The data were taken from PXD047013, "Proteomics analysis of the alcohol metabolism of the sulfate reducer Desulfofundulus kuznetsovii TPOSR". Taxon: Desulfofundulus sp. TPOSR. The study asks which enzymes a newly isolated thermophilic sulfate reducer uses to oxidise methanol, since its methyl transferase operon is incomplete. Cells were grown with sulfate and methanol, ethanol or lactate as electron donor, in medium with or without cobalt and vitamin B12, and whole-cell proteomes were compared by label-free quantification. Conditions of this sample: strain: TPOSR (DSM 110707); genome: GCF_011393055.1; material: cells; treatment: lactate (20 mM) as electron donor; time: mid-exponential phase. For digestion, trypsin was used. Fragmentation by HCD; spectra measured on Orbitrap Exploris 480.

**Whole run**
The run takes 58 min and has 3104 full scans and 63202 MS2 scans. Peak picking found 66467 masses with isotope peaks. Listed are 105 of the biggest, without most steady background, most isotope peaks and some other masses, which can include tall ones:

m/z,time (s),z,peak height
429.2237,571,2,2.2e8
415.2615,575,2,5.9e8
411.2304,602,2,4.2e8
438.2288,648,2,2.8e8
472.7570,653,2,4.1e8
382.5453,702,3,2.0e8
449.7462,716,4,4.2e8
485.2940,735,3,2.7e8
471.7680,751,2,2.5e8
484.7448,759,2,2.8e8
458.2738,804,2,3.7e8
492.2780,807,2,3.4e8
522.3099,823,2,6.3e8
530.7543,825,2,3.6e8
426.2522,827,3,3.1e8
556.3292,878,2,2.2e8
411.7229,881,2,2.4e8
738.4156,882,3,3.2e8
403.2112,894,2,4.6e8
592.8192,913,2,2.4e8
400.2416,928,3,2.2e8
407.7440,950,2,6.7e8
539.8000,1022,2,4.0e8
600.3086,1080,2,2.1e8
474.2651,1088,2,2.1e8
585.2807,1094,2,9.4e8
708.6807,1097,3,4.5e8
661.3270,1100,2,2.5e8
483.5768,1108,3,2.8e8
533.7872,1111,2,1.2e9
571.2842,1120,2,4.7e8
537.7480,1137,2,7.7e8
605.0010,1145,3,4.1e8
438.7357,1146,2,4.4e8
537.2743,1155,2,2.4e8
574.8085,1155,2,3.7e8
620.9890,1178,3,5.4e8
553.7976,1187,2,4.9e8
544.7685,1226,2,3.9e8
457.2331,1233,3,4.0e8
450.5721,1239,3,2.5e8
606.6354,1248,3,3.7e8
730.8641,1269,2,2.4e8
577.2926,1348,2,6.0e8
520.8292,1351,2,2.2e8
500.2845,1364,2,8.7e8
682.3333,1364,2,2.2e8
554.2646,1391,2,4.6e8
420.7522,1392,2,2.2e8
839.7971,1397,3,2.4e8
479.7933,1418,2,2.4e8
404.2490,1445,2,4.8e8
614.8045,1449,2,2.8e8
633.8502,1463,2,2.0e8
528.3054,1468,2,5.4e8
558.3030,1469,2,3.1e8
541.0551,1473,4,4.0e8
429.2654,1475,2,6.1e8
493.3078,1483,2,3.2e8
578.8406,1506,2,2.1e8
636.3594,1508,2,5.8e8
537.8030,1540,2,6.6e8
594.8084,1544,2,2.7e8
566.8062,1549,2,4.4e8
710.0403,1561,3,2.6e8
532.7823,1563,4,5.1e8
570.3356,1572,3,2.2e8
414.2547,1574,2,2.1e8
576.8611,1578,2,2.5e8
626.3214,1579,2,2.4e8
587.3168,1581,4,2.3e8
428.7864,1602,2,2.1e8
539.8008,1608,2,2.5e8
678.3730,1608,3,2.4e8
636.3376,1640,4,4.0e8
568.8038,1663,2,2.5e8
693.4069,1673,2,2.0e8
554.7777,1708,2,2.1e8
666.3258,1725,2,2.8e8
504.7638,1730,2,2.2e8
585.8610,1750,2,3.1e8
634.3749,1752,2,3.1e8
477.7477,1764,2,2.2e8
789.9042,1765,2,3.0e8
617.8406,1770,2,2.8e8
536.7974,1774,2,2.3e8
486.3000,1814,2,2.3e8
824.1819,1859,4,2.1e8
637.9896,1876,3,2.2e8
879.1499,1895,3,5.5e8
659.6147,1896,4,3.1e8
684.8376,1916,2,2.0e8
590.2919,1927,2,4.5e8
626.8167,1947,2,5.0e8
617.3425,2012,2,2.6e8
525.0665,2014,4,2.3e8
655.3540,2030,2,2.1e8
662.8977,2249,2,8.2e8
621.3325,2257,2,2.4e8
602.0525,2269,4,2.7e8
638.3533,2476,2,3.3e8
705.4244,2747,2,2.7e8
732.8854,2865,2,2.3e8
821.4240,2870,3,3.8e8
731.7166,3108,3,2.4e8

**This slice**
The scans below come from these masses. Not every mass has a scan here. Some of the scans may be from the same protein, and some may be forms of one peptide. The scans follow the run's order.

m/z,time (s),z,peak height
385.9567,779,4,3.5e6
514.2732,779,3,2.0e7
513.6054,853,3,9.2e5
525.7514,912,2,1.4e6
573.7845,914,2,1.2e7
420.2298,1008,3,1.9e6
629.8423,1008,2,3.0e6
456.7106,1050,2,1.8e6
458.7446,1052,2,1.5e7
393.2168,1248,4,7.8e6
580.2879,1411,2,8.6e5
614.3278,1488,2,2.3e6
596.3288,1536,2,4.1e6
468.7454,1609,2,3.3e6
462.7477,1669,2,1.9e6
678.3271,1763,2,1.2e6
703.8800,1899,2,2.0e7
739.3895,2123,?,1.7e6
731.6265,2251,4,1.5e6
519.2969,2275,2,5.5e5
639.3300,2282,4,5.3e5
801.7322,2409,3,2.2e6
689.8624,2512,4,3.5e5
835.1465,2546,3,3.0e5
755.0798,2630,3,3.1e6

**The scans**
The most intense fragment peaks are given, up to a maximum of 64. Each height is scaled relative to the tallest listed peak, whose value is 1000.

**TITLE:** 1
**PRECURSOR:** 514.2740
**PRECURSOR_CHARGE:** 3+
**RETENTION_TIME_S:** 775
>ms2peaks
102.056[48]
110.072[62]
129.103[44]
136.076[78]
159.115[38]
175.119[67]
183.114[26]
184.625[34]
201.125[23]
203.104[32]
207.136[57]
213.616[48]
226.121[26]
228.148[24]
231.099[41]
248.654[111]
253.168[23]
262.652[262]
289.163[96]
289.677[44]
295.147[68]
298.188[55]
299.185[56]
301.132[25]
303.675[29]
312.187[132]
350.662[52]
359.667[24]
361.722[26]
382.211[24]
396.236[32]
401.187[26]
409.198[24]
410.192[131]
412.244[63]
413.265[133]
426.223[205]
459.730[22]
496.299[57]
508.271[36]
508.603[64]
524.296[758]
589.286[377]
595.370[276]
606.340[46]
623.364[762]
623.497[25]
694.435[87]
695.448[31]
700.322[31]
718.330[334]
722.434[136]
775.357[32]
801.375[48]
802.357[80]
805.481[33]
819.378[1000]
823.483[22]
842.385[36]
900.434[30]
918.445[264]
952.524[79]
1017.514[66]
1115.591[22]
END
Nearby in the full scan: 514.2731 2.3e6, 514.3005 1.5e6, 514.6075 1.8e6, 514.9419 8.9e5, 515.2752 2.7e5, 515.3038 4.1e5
Peptide: ARAPQVVTEYHNR, probability 99%
Peak labels: 102.056: imm(E), 110.072: imm(H), 136.076: imm(Y), 175.119: y1, 183.114: internal VT-18, 201.125: internal VT, 203.104: internal TE-28, 213.616: y3^2, 226.121: internal PQ, 228.148: b2, 231.099: internal TE, 262.652: b5^2, 289.163: y2, 295.147: y4^2, 299.185: b3, 301.132: internal YH, 303.675: b6-17^2, 312.187: b6^2, 350.662: y5-18^2, 359.667: y5^2, 361.722: b7^2, 396.236: b4, 401.187: y6-18^2, 409.198: y3-17, 410.192: y6^2, 412.244: b8^2, 426.223: y3, 459.730: y7^2, 496.299: a5, 508.271: precursor-18^3, 508.603: precursor-18^3 isotope, 524.296: b5, 589.286: y4, 595.370: a6, 606.340: b6-17, 623.364: b6, 694.435: a7, 700.322: y5-18, 718.330: y5, 722.434: b7, 802.357: y6-17, 819.378: y6, 823.483: b8, 900.434: y7-18, 918.445: y7, 952.524: b9, 1017.514: y8, 1115.591: b10

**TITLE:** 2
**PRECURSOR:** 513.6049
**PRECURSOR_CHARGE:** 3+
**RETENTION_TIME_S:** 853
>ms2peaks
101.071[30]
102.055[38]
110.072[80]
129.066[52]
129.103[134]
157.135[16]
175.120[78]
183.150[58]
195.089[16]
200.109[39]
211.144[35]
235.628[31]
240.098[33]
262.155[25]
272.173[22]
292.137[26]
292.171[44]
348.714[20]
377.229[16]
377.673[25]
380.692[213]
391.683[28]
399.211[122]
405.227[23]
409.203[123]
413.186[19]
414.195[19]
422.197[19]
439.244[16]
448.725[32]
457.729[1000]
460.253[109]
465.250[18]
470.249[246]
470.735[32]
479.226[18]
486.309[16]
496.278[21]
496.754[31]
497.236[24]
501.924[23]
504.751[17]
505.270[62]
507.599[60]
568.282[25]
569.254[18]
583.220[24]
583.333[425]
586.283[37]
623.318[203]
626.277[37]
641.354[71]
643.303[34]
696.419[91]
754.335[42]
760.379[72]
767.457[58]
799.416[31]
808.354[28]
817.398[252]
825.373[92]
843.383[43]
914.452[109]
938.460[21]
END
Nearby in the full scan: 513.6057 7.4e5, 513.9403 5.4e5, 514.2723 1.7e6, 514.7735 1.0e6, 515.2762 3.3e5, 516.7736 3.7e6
Peptide: EQKEEQAILAHSR, probability 99%
Peak labels: 101.071: imm(Q), 102.055: a1, 110.072: imm(H), 175.120: y1, 200.109: y3^2, 235.628: y4^2, 240.098: b2-18, 262.155: y2, 292.171: y5^2, 348.714: y6^2, 377.673: b6-18^2, 399.211: y3, 422.197: b7^2, 470.249: y4, 497.236: b4-18, 507.599: precursor-18^3, 583.333: y5, 626.277: b5-18, 641.354: y11^2, 696.419: y6, 754.335: b6-18, 767.457: y7, 825.373: b7-18, 843.383: b7, 938.460: b8-18
Likely also present: LPGHYGVER (2+, m/z 514.27): 211.144: b2, 405.227: b4, 460.253: y4, 623.318: y5, 760.379: y6, 817.398: y7, 914.452: y8

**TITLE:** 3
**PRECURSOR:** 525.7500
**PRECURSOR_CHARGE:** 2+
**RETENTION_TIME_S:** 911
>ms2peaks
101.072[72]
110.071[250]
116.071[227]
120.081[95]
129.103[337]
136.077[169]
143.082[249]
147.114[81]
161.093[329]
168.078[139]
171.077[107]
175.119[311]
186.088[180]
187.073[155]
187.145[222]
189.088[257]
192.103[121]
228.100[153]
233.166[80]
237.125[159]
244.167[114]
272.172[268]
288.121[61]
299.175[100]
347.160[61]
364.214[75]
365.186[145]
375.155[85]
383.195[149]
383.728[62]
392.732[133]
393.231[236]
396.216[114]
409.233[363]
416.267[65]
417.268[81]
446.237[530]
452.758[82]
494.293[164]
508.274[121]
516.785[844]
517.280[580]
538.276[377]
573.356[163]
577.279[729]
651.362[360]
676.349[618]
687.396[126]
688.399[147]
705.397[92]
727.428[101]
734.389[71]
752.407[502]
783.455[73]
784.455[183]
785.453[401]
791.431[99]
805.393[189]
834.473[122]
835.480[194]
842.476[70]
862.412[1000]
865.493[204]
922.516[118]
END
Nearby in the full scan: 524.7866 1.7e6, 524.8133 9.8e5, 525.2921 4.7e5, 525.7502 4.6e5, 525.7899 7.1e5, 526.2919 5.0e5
Peptide: STGEVMGVDR, probability 99%
Peak labels: 161.093: a2, 171.077: b2-18, 175.119: y1, 189.088: b2, 228.100: b3-18, 288.121: internal TGE, 347.160: a4, 375.155: b4, 446.237: y4, 577.279: y5, 676.349: y6, 805.393: y7, 862.412: y8
Likely also present: QGLTLEHPR (2+, m/z 525.79): 186.088: b2, 272.172: y2, 299.175: b3, 409.233: y3, 538.276: y4, 651.362: y5, 752.407: y6, 865.493: y7, 922.516: y8

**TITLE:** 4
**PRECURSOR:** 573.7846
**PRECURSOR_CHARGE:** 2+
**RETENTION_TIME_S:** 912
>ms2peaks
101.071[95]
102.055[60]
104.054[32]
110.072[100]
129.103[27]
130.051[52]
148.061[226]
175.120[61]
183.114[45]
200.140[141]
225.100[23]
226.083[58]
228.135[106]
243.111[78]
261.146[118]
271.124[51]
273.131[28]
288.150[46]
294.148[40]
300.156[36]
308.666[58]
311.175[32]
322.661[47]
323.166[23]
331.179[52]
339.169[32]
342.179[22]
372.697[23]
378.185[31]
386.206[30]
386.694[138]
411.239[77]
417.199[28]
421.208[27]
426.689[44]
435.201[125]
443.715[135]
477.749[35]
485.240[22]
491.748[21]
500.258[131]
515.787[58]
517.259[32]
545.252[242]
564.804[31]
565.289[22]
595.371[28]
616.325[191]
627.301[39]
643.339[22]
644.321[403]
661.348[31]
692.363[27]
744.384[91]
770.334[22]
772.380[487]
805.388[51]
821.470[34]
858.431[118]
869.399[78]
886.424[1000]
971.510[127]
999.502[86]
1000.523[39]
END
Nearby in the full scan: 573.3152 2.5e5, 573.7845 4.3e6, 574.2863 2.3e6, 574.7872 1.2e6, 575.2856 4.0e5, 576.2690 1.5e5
Peptide: MREQVQNIE, probability 99%
Peak labels: 101.071: imm(Q), 102.055: imm(E), 104.054: imm(M), 130.051: y1-18, 148.061: y1, 200.140: internal QV-28, 228.135: internal QV, 243.111: internal QN, 261.146: y2, 271.124: b2-17, 273.131: b4^2, 288.150: b2, 322.661: b5^2, 342.179: internal VQN, 378.185: b6-17^2, 386.694: b6^2, 435.201: b7-17^2, 443.715: b7^2, 485.240: y4-18, 491.748: b8-17^2, 500.258: b8^2, 517.259: a4, 545.252: b4, 616.325: a5, 627.301: b5-17, 644.321: b5, 744.384: a6, 772.380: b6, 858.431: a7, 869.399: b7-17, 886.424: b7, 971.510: a8, 999.502: b8

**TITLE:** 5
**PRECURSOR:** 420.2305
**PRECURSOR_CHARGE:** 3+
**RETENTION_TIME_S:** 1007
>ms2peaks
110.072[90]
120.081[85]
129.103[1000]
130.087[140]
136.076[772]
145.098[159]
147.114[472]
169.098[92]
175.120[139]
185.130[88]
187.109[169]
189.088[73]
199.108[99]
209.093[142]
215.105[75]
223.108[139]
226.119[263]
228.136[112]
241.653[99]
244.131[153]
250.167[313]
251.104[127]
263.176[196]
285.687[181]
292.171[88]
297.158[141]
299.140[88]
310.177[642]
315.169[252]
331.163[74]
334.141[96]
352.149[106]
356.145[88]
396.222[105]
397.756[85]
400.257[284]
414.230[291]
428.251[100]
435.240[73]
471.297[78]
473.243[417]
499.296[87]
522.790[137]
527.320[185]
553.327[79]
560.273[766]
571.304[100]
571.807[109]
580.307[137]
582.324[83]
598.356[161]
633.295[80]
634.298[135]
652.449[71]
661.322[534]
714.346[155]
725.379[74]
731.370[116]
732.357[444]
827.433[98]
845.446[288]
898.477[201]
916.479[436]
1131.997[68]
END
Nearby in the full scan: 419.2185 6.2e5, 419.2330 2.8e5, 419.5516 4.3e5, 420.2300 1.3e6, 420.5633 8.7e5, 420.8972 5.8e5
Peptide: VDKALATSYYK, probability 99%
Peak labels: 129.103: y1-18, 130.087: y1-17, 136.076: imm(Y), 147.114: y1, 185.130: internal AL, 187.109: a2, 189.088: internal TS, 199.108: b4-17^2, 215.105: b2, 223.108: internal SY-28, 244.131: internal DK, 251.104: internal SY, 310.177: y2, 315.169: internal DKA, 331.163: y5^2, 334.141: internal TSY-18, 352.149: internal TSY, 396.222: b4-18, 414.230: b4, 428.251: internal DKAL, 473.243: y3, 522.790: y9^2, 527.320: b5, 560.273: y4, 571.304: y10-18^2, 571.807: y10-18^2 isotope, 580.307: y10^2, 598.356: b6, 661.322: y5, 714.346: y6-18, 732.357: y6, 827.433: y7-18, 845.446: y7, 898.477: y8-18, 916.479: y8

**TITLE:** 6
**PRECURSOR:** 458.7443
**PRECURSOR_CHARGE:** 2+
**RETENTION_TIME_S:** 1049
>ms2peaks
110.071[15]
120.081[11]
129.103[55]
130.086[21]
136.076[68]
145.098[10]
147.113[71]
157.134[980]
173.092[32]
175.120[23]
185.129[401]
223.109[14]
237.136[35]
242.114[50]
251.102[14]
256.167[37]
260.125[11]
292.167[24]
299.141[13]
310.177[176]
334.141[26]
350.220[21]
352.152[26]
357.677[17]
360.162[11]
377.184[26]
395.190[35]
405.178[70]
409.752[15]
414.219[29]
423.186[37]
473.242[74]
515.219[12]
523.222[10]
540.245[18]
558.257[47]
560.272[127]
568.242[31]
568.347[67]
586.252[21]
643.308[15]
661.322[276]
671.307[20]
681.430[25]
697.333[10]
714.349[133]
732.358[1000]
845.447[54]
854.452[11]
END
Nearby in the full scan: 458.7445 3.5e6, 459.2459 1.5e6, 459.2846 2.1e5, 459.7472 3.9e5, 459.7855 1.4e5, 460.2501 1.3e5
Compared with scan 5, the neutral mass is about 342.20 Da lighter. Recurring here: that scan's y1, y2, y3, y4, y5, y6 and y7. Shifted by that mass: scan 5's b5 to 185.129 (b2 here), b6 to 256.167 (b3 here).
Peptide: ALATSYYK, probability 99%
Peak labels: 129.103: y1-18, 130.086: y1-17, 136.076: imm(Y), 145.098: internal AT-28, 147.113: y1, 157.134: a2, 173.092: internal AT, 185.129: b2, 223.109: internal SY-28, 242.114: internal ATS-18, 251.102: internal SY, 256.167: b3, 260.125: internal ATS, 292.167: y2-18, 310.177: y2, 334.141: internal TSY-18, 352.152: internal TSY, 357.677: y6-18^2, 414.219: y7-18^2, 423.186: internal ATSY, 473.242: y3, 515.219: internal TSYY, 560.272: y4, 643.308: y5-18, 661.322: y5, 714.349: y6-18, 732.358: y6, 845.447: y7

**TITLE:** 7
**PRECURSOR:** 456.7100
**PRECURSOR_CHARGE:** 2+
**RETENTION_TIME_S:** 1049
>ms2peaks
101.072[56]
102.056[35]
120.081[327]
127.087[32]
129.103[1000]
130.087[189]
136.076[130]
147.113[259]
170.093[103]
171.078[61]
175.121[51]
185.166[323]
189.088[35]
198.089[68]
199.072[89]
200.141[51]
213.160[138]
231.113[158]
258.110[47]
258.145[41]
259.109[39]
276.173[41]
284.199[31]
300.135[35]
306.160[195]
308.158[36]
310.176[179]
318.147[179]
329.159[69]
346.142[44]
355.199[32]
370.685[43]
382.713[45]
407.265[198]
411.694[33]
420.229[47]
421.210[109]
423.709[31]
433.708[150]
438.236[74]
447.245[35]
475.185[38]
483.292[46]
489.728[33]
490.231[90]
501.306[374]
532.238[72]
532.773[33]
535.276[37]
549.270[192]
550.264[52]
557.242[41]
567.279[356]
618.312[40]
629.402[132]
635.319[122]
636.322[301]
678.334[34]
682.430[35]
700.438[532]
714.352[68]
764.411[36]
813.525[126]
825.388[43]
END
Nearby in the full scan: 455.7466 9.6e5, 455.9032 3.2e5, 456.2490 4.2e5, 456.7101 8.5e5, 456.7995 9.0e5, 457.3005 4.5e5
Peptide: none found

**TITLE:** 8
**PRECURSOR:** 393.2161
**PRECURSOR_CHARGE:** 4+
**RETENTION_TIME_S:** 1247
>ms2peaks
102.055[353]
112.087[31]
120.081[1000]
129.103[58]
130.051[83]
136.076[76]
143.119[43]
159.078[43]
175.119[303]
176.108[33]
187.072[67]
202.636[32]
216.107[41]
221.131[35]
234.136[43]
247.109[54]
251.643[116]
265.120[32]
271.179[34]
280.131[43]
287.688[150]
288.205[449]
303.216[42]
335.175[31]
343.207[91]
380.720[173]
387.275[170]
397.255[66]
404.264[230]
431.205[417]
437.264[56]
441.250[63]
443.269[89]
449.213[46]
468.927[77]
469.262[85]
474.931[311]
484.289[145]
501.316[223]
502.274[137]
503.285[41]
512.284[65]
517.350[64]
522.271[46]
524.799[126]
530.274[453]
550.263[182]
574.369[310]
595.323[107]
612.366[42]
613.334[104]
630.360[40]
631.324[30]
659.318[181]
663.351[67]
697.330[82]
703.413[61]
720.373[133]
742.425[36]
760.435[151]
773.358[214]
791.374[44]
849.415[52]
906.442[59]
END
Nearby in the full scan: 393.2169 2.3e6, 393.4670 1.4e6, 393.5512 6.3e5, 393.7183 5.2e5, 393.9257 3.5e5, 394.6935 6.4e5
Peptide: FTRYELGEGLTKR, probability 75% / something unlisted, probability 25%
Peak labels: 102.055: imm(E), 112.087: imm(R-17), 120.081: imm(F), 136.076: imm(Y), 159.078: internal GE-28, 175.119: y1, 187.072: internal GE, 202.636: y3^2, 221.131: a2, 287.688: y5^2, 303.216: y2, 343.207: y6-18^2, 380.720: y7^2, 404.264: y3, 437.264: y8^2, 441.250: y11^3, 474.931: y12^3, 517.350: y4, 550.263: internal TRYE, 574.369: y5, 697.330: b5, 703.413: y6, 742.425: y7-18, 760.435: y7

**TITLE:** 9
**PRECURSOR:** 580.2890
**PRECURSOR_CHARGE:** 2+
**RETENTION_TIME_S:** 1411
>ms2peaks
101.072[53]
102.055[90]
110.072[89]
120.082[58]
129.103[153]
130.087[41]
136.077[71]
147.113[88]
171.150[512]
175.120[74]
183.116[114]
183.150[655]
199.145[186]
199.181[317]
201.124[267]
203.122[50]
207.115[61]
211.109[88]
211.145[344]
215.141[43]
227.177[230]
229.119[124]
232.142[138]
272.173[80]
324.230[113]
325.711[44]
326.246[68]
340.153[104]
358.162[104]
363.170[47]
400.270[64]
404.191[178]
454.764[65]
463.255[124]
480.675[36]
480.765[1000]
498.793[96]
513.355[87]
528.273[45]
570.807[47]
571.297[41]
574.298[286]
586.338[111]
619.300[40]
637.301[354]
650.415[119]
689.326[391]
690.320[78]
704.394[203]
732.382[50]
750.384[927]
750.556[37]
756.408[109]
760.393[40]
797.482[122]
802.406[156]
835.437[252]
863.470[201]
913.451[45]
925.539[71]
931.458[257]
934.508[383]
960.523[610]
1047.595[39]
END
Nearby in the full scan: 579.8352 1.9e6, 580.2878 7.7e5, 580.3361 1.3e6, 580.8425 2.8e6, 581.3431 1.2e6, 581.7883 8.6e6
Peptide: EVEIDGIGDGR, probability 99%
Peak labels: 102.055: a1, 175.120: y1, 201.124: a2, 211.109: b2-18, 229.119: b2, 232.142: y2, 340.153: b3-18, 358.162: b3, 404.191: y4, 574.298: y6, 689.326: y7, 802.406: y8, 913.451: y9-18, 931.458: y9
Likely also present: IIVMGSTQAIK (2+, m/z 580.84): 147.113: y1, 227.177: b2, 326.246: b3, 704.394: y7, 835.437: y8, 934.508: y9, 1047.595: y10

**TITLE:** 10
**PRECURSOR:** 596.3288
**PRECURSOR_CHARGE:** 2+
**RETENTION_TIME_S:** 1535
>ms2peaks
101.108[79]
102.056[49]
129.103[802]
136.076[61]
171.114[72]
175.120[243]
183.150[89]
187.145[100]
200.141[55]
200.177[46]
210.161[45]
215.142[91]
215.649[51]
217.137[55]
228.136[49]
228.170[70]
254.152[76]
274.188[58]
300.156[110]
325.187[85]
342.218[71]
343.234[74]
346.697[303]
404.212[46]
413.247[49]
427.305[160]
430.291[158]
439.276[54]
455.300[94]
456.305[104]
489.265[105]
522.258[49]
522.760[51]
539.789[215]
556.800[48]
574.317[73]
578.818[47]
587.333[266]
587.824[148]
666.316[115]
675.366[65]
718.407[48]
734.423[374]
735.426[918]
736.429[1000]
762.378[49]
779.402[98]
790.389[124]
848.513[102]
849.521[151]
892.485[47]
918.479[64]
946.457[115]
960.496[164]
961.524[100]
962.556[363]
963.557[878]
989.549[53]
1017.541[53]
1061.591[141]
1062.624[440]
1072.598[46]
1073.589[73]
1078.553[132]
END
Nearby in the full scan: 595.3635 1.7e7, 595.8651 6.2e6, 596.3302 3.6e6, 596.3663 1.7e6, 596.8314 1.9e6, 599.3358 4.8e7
Peptide: LTGLDFDRVR, probability 99%
Peak labels: 175.120: y1, 187.145: a2, 215.142: b2, 254.152: b3-18, 274.188: y2, 346.697: y5^2, 404.212: y6^2, 430.291: y3, 489.265: y8^2, 539.789: y9^2, 587.333: precursor-18^2, 587.824: precursor-17^2, 675.366: y5-17, 762.378: b7, 790.389: y6-17, 918.479: b8, 960.496: y8-17, 989.549: a9, 1017.541: b9
Likely also present: IGELITTGEMK (2+, m/z 596.32): 171.114: b2, 300.156: b3, 666.316: y6, 779.402: y7, 892.485: y8, 1078.553: y10

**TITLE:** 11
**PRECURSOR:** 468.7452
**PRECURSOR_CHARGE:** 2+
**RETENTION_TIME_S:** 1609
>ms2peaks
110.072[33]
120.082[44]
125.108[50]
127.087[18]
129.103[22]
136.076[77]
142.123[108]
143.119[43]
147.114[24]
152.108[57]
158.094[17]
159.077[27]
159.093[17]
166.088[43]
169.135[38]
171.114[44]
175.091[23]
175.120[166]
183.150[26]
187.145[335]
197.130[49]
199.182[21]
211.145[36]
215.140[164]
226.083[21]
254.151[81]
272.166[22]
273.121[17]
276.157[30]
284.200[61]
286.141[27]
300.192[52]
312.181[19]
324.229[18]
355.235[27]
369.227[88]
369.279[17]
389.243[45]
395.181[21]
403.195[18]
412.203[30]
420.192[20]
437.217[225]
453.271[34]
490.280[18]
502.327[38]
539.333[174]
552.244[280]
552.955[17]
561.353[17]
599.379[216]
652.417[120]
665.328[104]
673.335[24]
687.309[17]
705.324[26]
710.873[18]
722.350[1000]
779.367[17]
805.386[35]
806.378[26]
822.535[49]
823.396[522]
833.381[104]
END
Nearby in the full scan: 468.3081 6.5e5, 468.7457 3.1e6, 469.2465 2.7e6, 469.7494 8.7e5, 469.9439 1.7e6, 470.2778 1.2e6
Relative to scan 10, this peptide measures about 255.17 Da lighter. Recurring here: scan 10's b2 and y1. Shifted by that mass, divided by the ion's charge: that scan's y9^2 to 412.203 (y7^2 here).
Peptide: LTGLDFDR, probability 99%
Peak labels: 120.082: imm(F), 143.119: internal GL-28, 158.094: y1-17, 159.077: internal TG, 171.114: internal GL, 175.120: y1, 187.145: a2, 197.130: b2-18, 215.140: b2, 254.151: b3-18, 273.121: y2-17, 286.141: internal GLD, 403.195: y7-18^2, 412.203: y7^2, 420.192: y3-17, 437.217: y3, 552.244: y4, 665.328: y5, 705.324: y6-17, 722.350: y6, 805.386: y7-18, 806.378: y7-17, 823.396: y7

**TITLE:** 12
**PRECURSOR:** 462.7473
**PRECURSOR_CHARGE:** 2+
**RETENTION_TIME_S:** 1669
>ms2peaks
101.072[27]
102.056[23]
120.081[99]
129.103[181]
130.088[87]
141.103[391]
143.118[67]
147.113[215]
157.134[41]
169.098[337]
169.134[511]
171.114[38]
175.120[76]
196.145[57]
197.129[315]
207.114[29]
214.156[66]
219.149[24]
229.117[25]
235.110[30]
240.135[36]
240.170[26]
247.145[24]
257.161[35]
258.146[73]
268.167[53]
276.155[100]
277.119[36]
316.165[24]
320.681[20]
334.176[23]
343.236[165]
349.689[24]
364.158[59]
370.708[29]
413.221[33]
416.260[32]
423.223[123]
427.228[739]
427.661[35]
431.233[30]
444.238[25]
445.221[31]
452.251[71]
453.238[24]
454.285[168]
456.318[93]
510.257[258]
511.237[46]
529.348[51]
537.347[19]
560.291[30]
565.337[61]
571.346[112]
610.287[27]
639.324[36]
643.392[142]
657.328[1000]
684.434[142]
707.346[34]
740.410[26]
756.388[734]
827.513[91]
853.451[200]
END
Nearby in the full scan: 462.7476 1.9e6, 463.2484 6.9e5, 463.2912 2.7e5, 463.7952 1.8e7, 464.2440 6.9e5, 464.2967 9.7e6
Peptide: APVFSFEK, probability 99%
Peak labels: 102.056: imm(E), 120.081: imm(F), 129.103: y1-18, 130.088: y1-17, 141.103: a2, 147.113: y1, 169.098: b2, 169.134: internal PV-28, 197.129: internal PV, 207.114: internal FS-28, 219.149: internal VF-28, 235.110: internal FS, 240.170: a3, 247.145: internal VF, 258.146: y2-18, 268.167: b3, 276.155: y2, 277.119: internal FE, 316.165: internal VFS-18, 334.176: internal VFS, 423.223: y3, 427.228: y7^2, 431.233: internal PVFS, 510.257: y4, 657.328: y5, 707.346: internal PVFSFE, 756.388: y6, 853.451: y7

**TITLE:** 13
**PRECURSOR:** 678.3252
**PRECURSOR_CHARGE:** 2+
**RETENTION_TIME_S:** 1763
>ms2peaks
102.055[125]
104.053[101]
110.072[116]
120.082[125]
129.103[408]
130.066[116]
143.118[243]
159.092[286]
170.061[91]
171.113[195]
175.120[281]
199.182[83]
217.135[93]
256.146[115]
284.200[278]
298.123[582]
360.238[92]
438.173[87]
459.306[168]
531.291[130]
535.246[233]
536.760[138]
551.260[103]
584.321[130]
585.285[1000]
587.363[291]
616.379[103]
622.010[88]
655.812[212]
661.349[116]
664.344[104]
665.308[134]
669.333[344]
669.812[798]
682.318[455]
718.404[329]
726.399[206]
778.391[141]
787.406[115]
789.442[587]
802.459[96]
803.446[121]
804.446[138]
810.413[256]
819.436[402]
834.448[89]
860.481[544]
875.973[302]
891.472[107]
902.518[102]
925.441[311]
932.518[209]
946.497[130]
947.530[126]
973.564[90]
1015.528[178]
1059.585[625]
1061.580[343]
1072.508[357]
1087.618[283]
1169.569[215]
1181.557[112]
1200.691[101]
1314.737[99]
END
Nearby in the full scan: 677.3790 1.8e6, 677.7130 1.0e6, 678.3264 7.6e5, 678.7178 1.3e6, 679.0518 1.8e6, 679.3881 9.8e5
Peptide: WPFDKFSSADR, probability 99%
Peak labels: 120.082: imm(F), 159.092: imm(W), 175.120: y1, 256.146: a2, 535.246: y5, 536.760: y9^2, 585.285: y10^2, 669.812: precursor-17^2, 682.318: y6, 810.413: y7, 925.441: y8, 1072.508: y9, 1169.569: y10

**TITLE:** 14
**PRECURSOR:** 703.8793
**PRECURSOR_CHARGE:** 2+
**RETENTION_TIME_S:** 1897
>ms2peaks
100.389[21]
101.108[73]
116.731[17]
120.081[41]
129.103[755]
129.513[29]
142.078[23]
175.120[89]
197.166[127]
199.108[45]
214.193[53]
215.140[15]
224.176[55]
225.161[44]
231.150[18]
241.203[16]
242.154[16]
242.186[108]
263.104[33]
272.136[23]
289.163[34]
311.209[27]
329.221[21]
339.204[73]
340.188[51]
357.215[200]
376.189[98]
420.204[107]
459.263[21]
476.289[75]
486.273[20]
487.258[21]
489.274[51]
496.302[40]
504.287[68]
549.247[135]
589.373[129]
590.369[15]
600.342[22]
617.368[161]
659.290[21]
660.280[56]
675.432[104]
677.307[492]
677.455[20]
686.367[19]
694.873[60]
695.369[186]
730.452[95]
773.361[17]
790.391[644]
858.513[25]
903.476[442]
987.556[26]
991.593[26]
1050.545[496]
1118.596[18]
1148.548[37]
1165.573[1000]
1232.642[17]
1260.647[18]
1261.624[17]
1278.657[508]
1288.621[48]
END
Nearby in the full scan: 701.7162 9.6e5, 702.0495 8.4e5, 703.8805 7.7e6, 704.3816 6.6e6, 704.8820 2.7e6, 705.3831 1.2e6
Peptide: KLDFLIQEMNR, probability 99%
Peak labels: 101.108: a1, 120.081: imm(F), 175.120: y1, 214.193: a2, 224.176: b2-18, 225.161: b2-17, 242.186: b2, 263.104: internal DF, 272.136: y2-17, 289.163: y2, 329.221: a3, 339.204: b3-18, 340.188: b3-17, 357.215: b3, 376.189: internal LDF, 420.204: y3, 476.289: a4, 486.273: b4-18, 487.258: b4-17, 489.274: internal LDFL, 504.287: b4, 549.247: y4, 589.373: a5, 600.342: b5-17, 617.368: b5, 659.290: y5-18, 660.280: y5-17, 677.307: y5, 694.873: precursor-18^2, 695.369: precursor-17^2, 730.452: b6, 773.361: y6-17, 790.391: y6, 858.513: b7, 903.476: y7, 987.556: b8, 1050.545: y8, 1118.596: b9, 1148.548: y9-17, 1165.573: y9, 1232.642: b10, 1260.647: y10-18, 1261.624: y10-17, 1278.657: y10

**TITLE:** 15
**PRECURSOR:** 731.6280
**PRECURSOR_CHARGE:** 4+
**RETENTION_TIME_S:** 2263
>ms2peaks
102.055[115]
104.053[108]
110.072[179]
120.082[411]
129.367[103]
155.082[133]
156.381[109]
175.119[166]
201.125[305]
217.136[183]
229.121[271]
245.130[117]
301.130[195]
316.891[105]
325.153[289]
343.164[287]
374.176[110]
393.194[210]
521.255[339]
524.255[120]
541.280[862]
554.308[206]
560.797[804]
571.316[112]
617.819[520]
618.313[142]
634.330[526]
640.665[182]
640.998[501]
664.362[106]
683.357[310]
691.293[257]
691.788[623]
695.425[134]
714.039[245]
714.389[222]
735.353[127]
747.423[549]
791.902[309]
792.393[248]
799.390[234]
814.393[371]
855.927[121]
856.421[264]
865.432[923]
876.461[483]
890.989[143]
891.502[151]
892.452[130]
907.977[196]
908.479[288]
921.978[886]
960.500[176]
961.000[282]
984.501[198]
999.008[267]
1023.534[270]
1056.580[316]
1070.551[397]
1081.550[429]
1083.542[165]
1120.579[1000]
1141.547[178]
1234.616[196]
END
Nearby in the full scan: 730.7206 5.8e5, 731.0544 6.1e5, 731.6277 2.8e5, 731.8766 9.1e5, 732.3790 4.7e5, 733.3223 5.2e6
Peptide: GREVEIDGIGDGRDIFIPGIMEHIER, probability 99%
Peak labels: 102.055: imm(E), 104.053: imm(M), 110.072: imm(H), 120.082: imm(F), 175.119: y1, 374.176: internal IME, 541.280: y9^2, 554.308: y4, 683.357: y5, 735.353: b14^2, 791.902: b15^2, 799.390: b7, 814.393: y6, 856.421: b8, 865.432: b16^2, 921.978: b17^2, 984.501: y8, 999.008: b19^2, 1081.550: y9, 1120.579: y20^2, 1141.547: b11
Likely also present: EVNPFEIIQAM[Oxidation]R (2+, m/z 731.87): 229.121: b2, 343.164: b3, 393.194: y3, 521.255: y4, 747.423: y6, 876.461: y7, 1023.534: y8

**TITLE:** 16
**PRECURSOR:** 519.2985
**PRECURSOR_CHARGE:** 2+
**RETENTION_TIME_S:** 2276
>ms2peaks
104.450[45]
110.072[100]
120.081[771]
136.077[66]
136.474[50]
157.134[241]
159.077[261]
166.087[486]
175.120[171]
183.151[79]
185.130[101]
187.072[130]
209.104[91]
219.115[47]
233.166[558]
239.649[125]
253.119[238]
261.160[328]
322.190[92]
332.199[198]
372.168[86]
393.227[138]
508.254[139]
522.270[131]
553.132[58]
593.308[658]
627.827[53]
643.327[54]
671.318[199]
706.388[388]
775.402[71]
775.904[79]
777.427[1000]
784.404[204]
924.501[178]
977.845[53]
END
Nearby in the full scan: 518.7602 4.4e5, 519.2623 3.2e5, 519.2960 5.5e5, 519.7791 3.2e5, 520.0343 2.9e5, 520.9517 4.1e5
Peptide: LFAIAEAFR, probability 90%
Peak labels: 120.081: imm(F), 157.134: internal AI-28, 175.120: y1, 185.130: internal AI, 219.115: internal FA, 233.166: a2, 261.160: b2, 322.190: y2, 332.199: b3, 393.227: y3, 522.270: y4, 593.308: y5, 706.388: y6, 777.427: y7, 924.501: y8

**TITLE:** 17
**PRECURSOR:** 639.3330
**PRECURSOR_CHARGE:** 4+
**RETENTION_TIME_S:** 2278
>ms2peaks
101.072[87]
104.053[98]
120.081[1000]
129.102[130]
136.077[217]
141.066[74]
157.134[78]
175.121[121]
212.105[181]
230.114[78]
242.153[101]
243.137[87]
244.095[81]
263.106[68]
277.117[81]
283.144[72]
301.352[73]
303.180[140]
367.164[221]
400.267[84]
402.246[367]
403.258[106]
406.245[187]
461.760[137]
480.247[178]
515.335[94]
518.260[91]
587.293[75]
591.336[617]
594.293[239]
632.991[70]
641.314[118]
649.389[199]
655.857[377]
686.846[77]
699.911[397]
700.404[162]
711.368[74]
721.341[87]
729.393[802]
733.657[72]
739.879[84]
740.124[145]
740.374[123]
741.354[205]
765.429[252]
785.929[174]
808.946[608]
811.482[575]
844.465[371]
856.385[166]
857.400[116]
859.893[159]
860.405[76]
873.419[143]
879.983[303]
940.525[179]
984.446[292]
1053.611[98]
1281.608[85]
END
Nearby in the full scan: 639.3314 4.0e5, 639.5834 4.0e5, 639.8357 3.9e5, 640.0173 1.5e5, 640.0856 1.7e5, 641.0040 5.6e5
Peptide: unidentified

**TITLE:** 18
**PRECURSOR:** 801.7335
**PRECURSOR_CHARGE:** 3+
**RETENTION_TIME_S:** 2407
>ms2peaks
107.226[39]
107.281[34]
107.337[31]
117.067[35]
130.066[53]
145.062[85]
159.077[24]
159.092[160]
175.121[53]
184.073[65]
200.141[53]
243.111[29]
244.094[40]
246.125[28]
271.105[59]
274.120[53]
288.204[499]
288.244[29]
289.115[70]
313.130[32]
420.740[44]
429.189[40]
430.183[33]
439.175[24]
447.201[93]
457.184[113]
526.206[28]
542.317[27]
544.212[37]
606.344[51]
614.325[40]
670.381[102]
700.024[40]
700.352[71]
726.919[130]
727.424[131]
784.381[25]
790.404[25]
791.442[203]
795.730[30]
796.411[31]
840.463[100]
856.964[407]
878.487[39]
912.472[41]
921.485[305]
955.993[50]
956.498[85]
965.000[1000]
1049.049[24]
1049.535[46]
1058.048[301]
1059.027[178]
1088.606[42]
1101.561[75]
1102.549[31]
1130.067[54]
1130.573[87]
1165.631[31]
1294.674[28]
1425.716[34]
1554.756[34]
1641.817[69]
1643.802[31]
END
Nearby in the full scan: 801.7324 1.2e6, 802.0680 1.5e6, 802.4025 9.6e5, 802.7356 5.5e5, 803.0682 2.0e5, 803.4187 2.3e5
Peptide: GSGSWSEMELQQLLSRPNDLR, probability 99%
Peak labels: 117.067: a2, 145.062: b2, 159.092: imm(W), 175.121: y1, 184.073: b3-18, 246.125: internal SW-28, 271.105: b4-18, 274.120: internal SW, 288.204: y2, 289.115: b4, 457.184: b5-18, 542.317: y9^2, 544.212: b6-18, 606.344: y10^2, 614.325: y5, 670.381: y11^2, 726.919: y12^2, 727.424: y12^2 isotope, 791.442: y13^2, 795.730: precursor-18^3, 856.964: y14^2, 912.472: y15-18^2, 921.485: y15^2, 955.993: y16-18^2, 956.498: y16-17^2, 965.000: y16^2, 1049.535: y17-17^2, 1058.048: y17^2, 1101.561: y18^2, 1130.067: y19^2, 1130.573: y19^2 isotope

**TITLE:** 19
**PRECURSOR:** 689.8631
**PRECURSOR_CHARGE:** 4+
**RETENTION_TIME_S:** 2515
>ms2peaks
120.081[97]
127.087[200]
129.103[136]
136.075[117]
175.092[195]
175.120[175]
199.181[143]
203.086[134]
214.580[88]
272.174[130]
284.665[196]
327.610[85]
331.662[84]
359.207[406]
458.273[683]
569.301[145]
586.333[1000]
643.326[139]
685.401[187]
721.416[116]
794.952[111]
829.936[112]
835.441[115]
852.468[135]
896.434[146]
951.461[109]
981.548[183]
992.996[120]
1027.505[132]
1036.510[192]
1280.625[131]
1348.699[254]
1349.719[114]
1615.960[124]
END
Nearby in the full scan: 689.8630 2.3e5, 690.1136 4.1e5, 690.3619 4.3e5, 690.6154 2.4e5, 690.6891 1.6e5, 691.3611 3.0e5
Peptide: AMEIVHNTPELLKYMETAVQVSPR, probability 90%
Peak labels: 136.075: imm(Y), 175.092: a2, 175.120: y1, 203.086: b2, 272.174: y2, 284.665: y5-18^2, 359.207: y3, 458.273: y4, 569.301: y5-17, 586.333: y5, 685.401: y6, 896.434: b8, 1027.505: b18-18^2, 1036.510: b18^2, 1280.625: y11, 1348.699: b12

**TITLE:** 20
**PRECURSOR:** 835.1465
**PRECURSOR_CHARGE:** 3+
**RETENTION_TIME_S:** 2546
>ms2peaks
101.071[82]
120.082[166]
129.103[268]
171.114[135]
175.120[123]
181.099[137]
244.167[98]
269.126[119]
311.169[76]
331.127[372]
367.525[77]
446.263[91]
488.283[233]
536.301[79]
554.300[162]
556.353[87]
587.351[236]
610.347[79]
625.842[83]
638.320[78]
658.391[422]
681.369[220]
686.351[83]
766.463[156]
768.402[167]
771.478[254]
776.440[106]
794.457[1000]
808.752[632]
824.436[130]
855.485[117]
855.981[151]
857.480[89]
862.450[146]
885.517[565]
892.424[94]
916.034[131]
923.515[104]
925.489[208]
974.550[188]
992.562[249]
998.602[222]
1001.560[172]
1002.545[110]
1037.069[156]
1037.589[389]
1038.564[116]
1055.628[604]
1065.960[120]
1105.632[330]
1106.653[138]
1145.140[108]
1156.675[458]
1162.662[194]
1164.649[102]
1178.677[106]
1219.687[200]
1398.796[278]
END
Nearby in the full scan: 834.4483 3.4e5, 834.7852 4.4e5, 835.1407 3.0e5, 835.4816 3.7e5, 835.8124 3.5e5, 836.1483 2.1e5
Peptide: ERPQGLLPTLGGQTGLNLAVELAR, probability 99%
Peak labels: 101.071: imm(Q), 171.114: internal GL, 175.120: y1, 269.126: b2-17, 446.263: b8^2, 488.283: y4, 554.300: internal PTLGGQ, 587.351: y5, 610.347: b12^2, 658.391: y6, 681.369: b6, 766.463: a7, 771.478: y7, 776.440: b7-18, 794.457: b7, 855.485: y17^2, 855.981: y17^2 isotope, 885.517: y8, 923.515: b18^2, 974.550: b9-18, 992.562: b9, 998.602: y9, 1055.628: y10, 1105.632: b10, 1156.675: y11, 1162.662: b11, 1178.677: y23-18^2, 1219.687: b12, 1398.796: y14

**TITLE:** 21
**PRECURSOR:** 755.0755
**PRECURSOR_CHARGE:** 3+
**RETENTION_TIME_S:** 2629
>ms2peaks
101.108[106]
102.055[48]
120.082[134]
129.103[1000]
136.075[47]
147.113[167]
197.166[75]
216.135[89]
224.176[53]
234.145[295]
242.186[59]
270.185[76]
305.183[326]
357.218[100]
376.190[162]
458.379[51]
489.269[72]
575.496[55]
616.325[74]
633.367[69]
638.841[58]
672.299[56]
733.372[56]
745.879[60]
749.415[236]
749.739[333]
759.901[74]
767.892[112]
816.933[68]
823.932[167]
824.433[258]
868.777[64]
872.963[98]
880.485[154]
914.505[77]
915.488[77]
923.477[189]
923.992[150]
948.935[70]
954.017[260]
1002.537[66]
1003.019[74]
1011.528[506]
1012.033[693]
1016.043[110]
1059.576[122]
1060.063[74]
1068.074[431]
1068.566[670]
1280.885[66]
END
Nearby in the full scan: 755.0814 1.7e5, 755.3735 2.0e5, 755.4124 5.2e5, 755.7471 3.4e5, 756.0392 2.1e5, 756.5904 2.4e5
Peptide: KLDFLIQEMNREINTIASK, probability 90%
Peak labels: 101.108: a1, 102.055: imm(E), 120.082: imm(F), 129.103: y1-18, 147.113: y1, 216.135: y2-18, 224.176: b2-18, 234.145: y2, 242.186: b2, 305.183: y3, 357.218: b3, 376.190: internal LDF, 616.325: y6-17, 633.367: y6, 638.841: y11^2, 749.415: precursor-17^3, 823.932: y14^2, 824.433: y14^2 isotope, 872.963: b14^2, 880.485: y15^2, 923.477: b15^2, 954.017: y16^2, 1002.537: y17-18^2, 1003.019: y17-17^2, 1011.528: y17^2, 1012.033: y17^2 isotope, 1059.576: y18-17^2, 1068.074: y18^2, 1068.566: y18^2 isotope

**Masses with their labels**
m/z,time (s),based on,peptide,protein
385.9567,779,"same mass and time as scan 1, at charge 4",ARAPQVVTEYHNR,TIGR00255 family protein (A0A1M6BQM2)
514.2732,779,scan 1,ARAPQVVTEYHNR,TIGR00255 family protein (A0A1M6BQM2)
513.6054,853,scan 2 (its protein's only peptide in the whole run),EQKEEQAILAHSR,Flagellar FliJ protein (A0A1M6FX53) (rests on one peptide)
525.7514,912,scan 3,STGEVMGVDR,carB
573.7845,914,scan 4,MREQVQNIE,TIGR00255 family protein (A0A1M6BQM2)
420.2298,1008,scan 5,VDKALATSYYK,TIGR00255 family protein (A0A1M6BQM2)
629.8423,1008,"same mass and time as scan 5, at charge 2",VDKALATSYYK,TIGR00255 family protein (A0A1M6BQM2)
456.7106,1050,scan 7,not assigned,-
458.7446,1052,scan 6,ALATSYYK,TIGR00255 family protein (A0A1M6BQM2)
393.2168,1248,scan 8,FTRYELGEGLTKR (uncertain),-
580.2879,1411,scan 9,EVEIDGIGDGR,carB
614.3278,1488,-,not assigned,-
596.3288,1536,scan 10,LTGLDFDRVR,carB
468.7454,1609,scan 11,LTGLDFDR,carB
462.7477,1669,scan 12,APVFSFEK,carB
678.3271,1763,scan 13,WPFDKFSSADR,carB
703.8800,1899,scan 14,KLDFLIQEMNR,TIGR00255 family protein (A0A1M6BQM2)
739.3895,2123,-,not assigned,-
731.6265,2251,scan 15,GREVEIDGIGDGRDIFIPGIMEHIER,carB
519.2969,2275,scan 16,LFAIAEAFR,carB
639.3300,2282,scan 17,not assigned,-
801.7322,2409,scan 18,GSGSWSEMELQQLLSRPNDLR,carB
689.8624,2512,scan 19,AMEIVHNTPELLKYMETAVQVSPR,carB
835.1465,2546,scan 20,ERPQGLLPTLGGQTGLNLAVELAR,carB
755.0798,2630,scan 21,KLDFLIQEMNREINTIASK,TIGR00255 family protein (A0A1M6BQM2)

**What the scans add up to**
- Scans 1, 4, 5, 6, 14 and 21: 6 peptides of TIGR00255 family protein (SAMN02745219_00478, A0A1M6BQM2, Desulfofundulus thermosubterraneus). These scans cover residues 80-90, 175-187, 246-264 and 284-292 of its 292 residues.
- Scans 3, 9, 10, 11, 12, 13, 15, 16, 18, 19 and 20: 11 peptides of Carbamoyl phosphate synthase large chain (carB, A0A1M6J1Q2, Desulfofundulus thermosubterraneus). These scans cover residues 81-104, 360-370, 411-440, 500-509, 718-741, 752-777, 887-894 and 908-917 of its 1082 residues.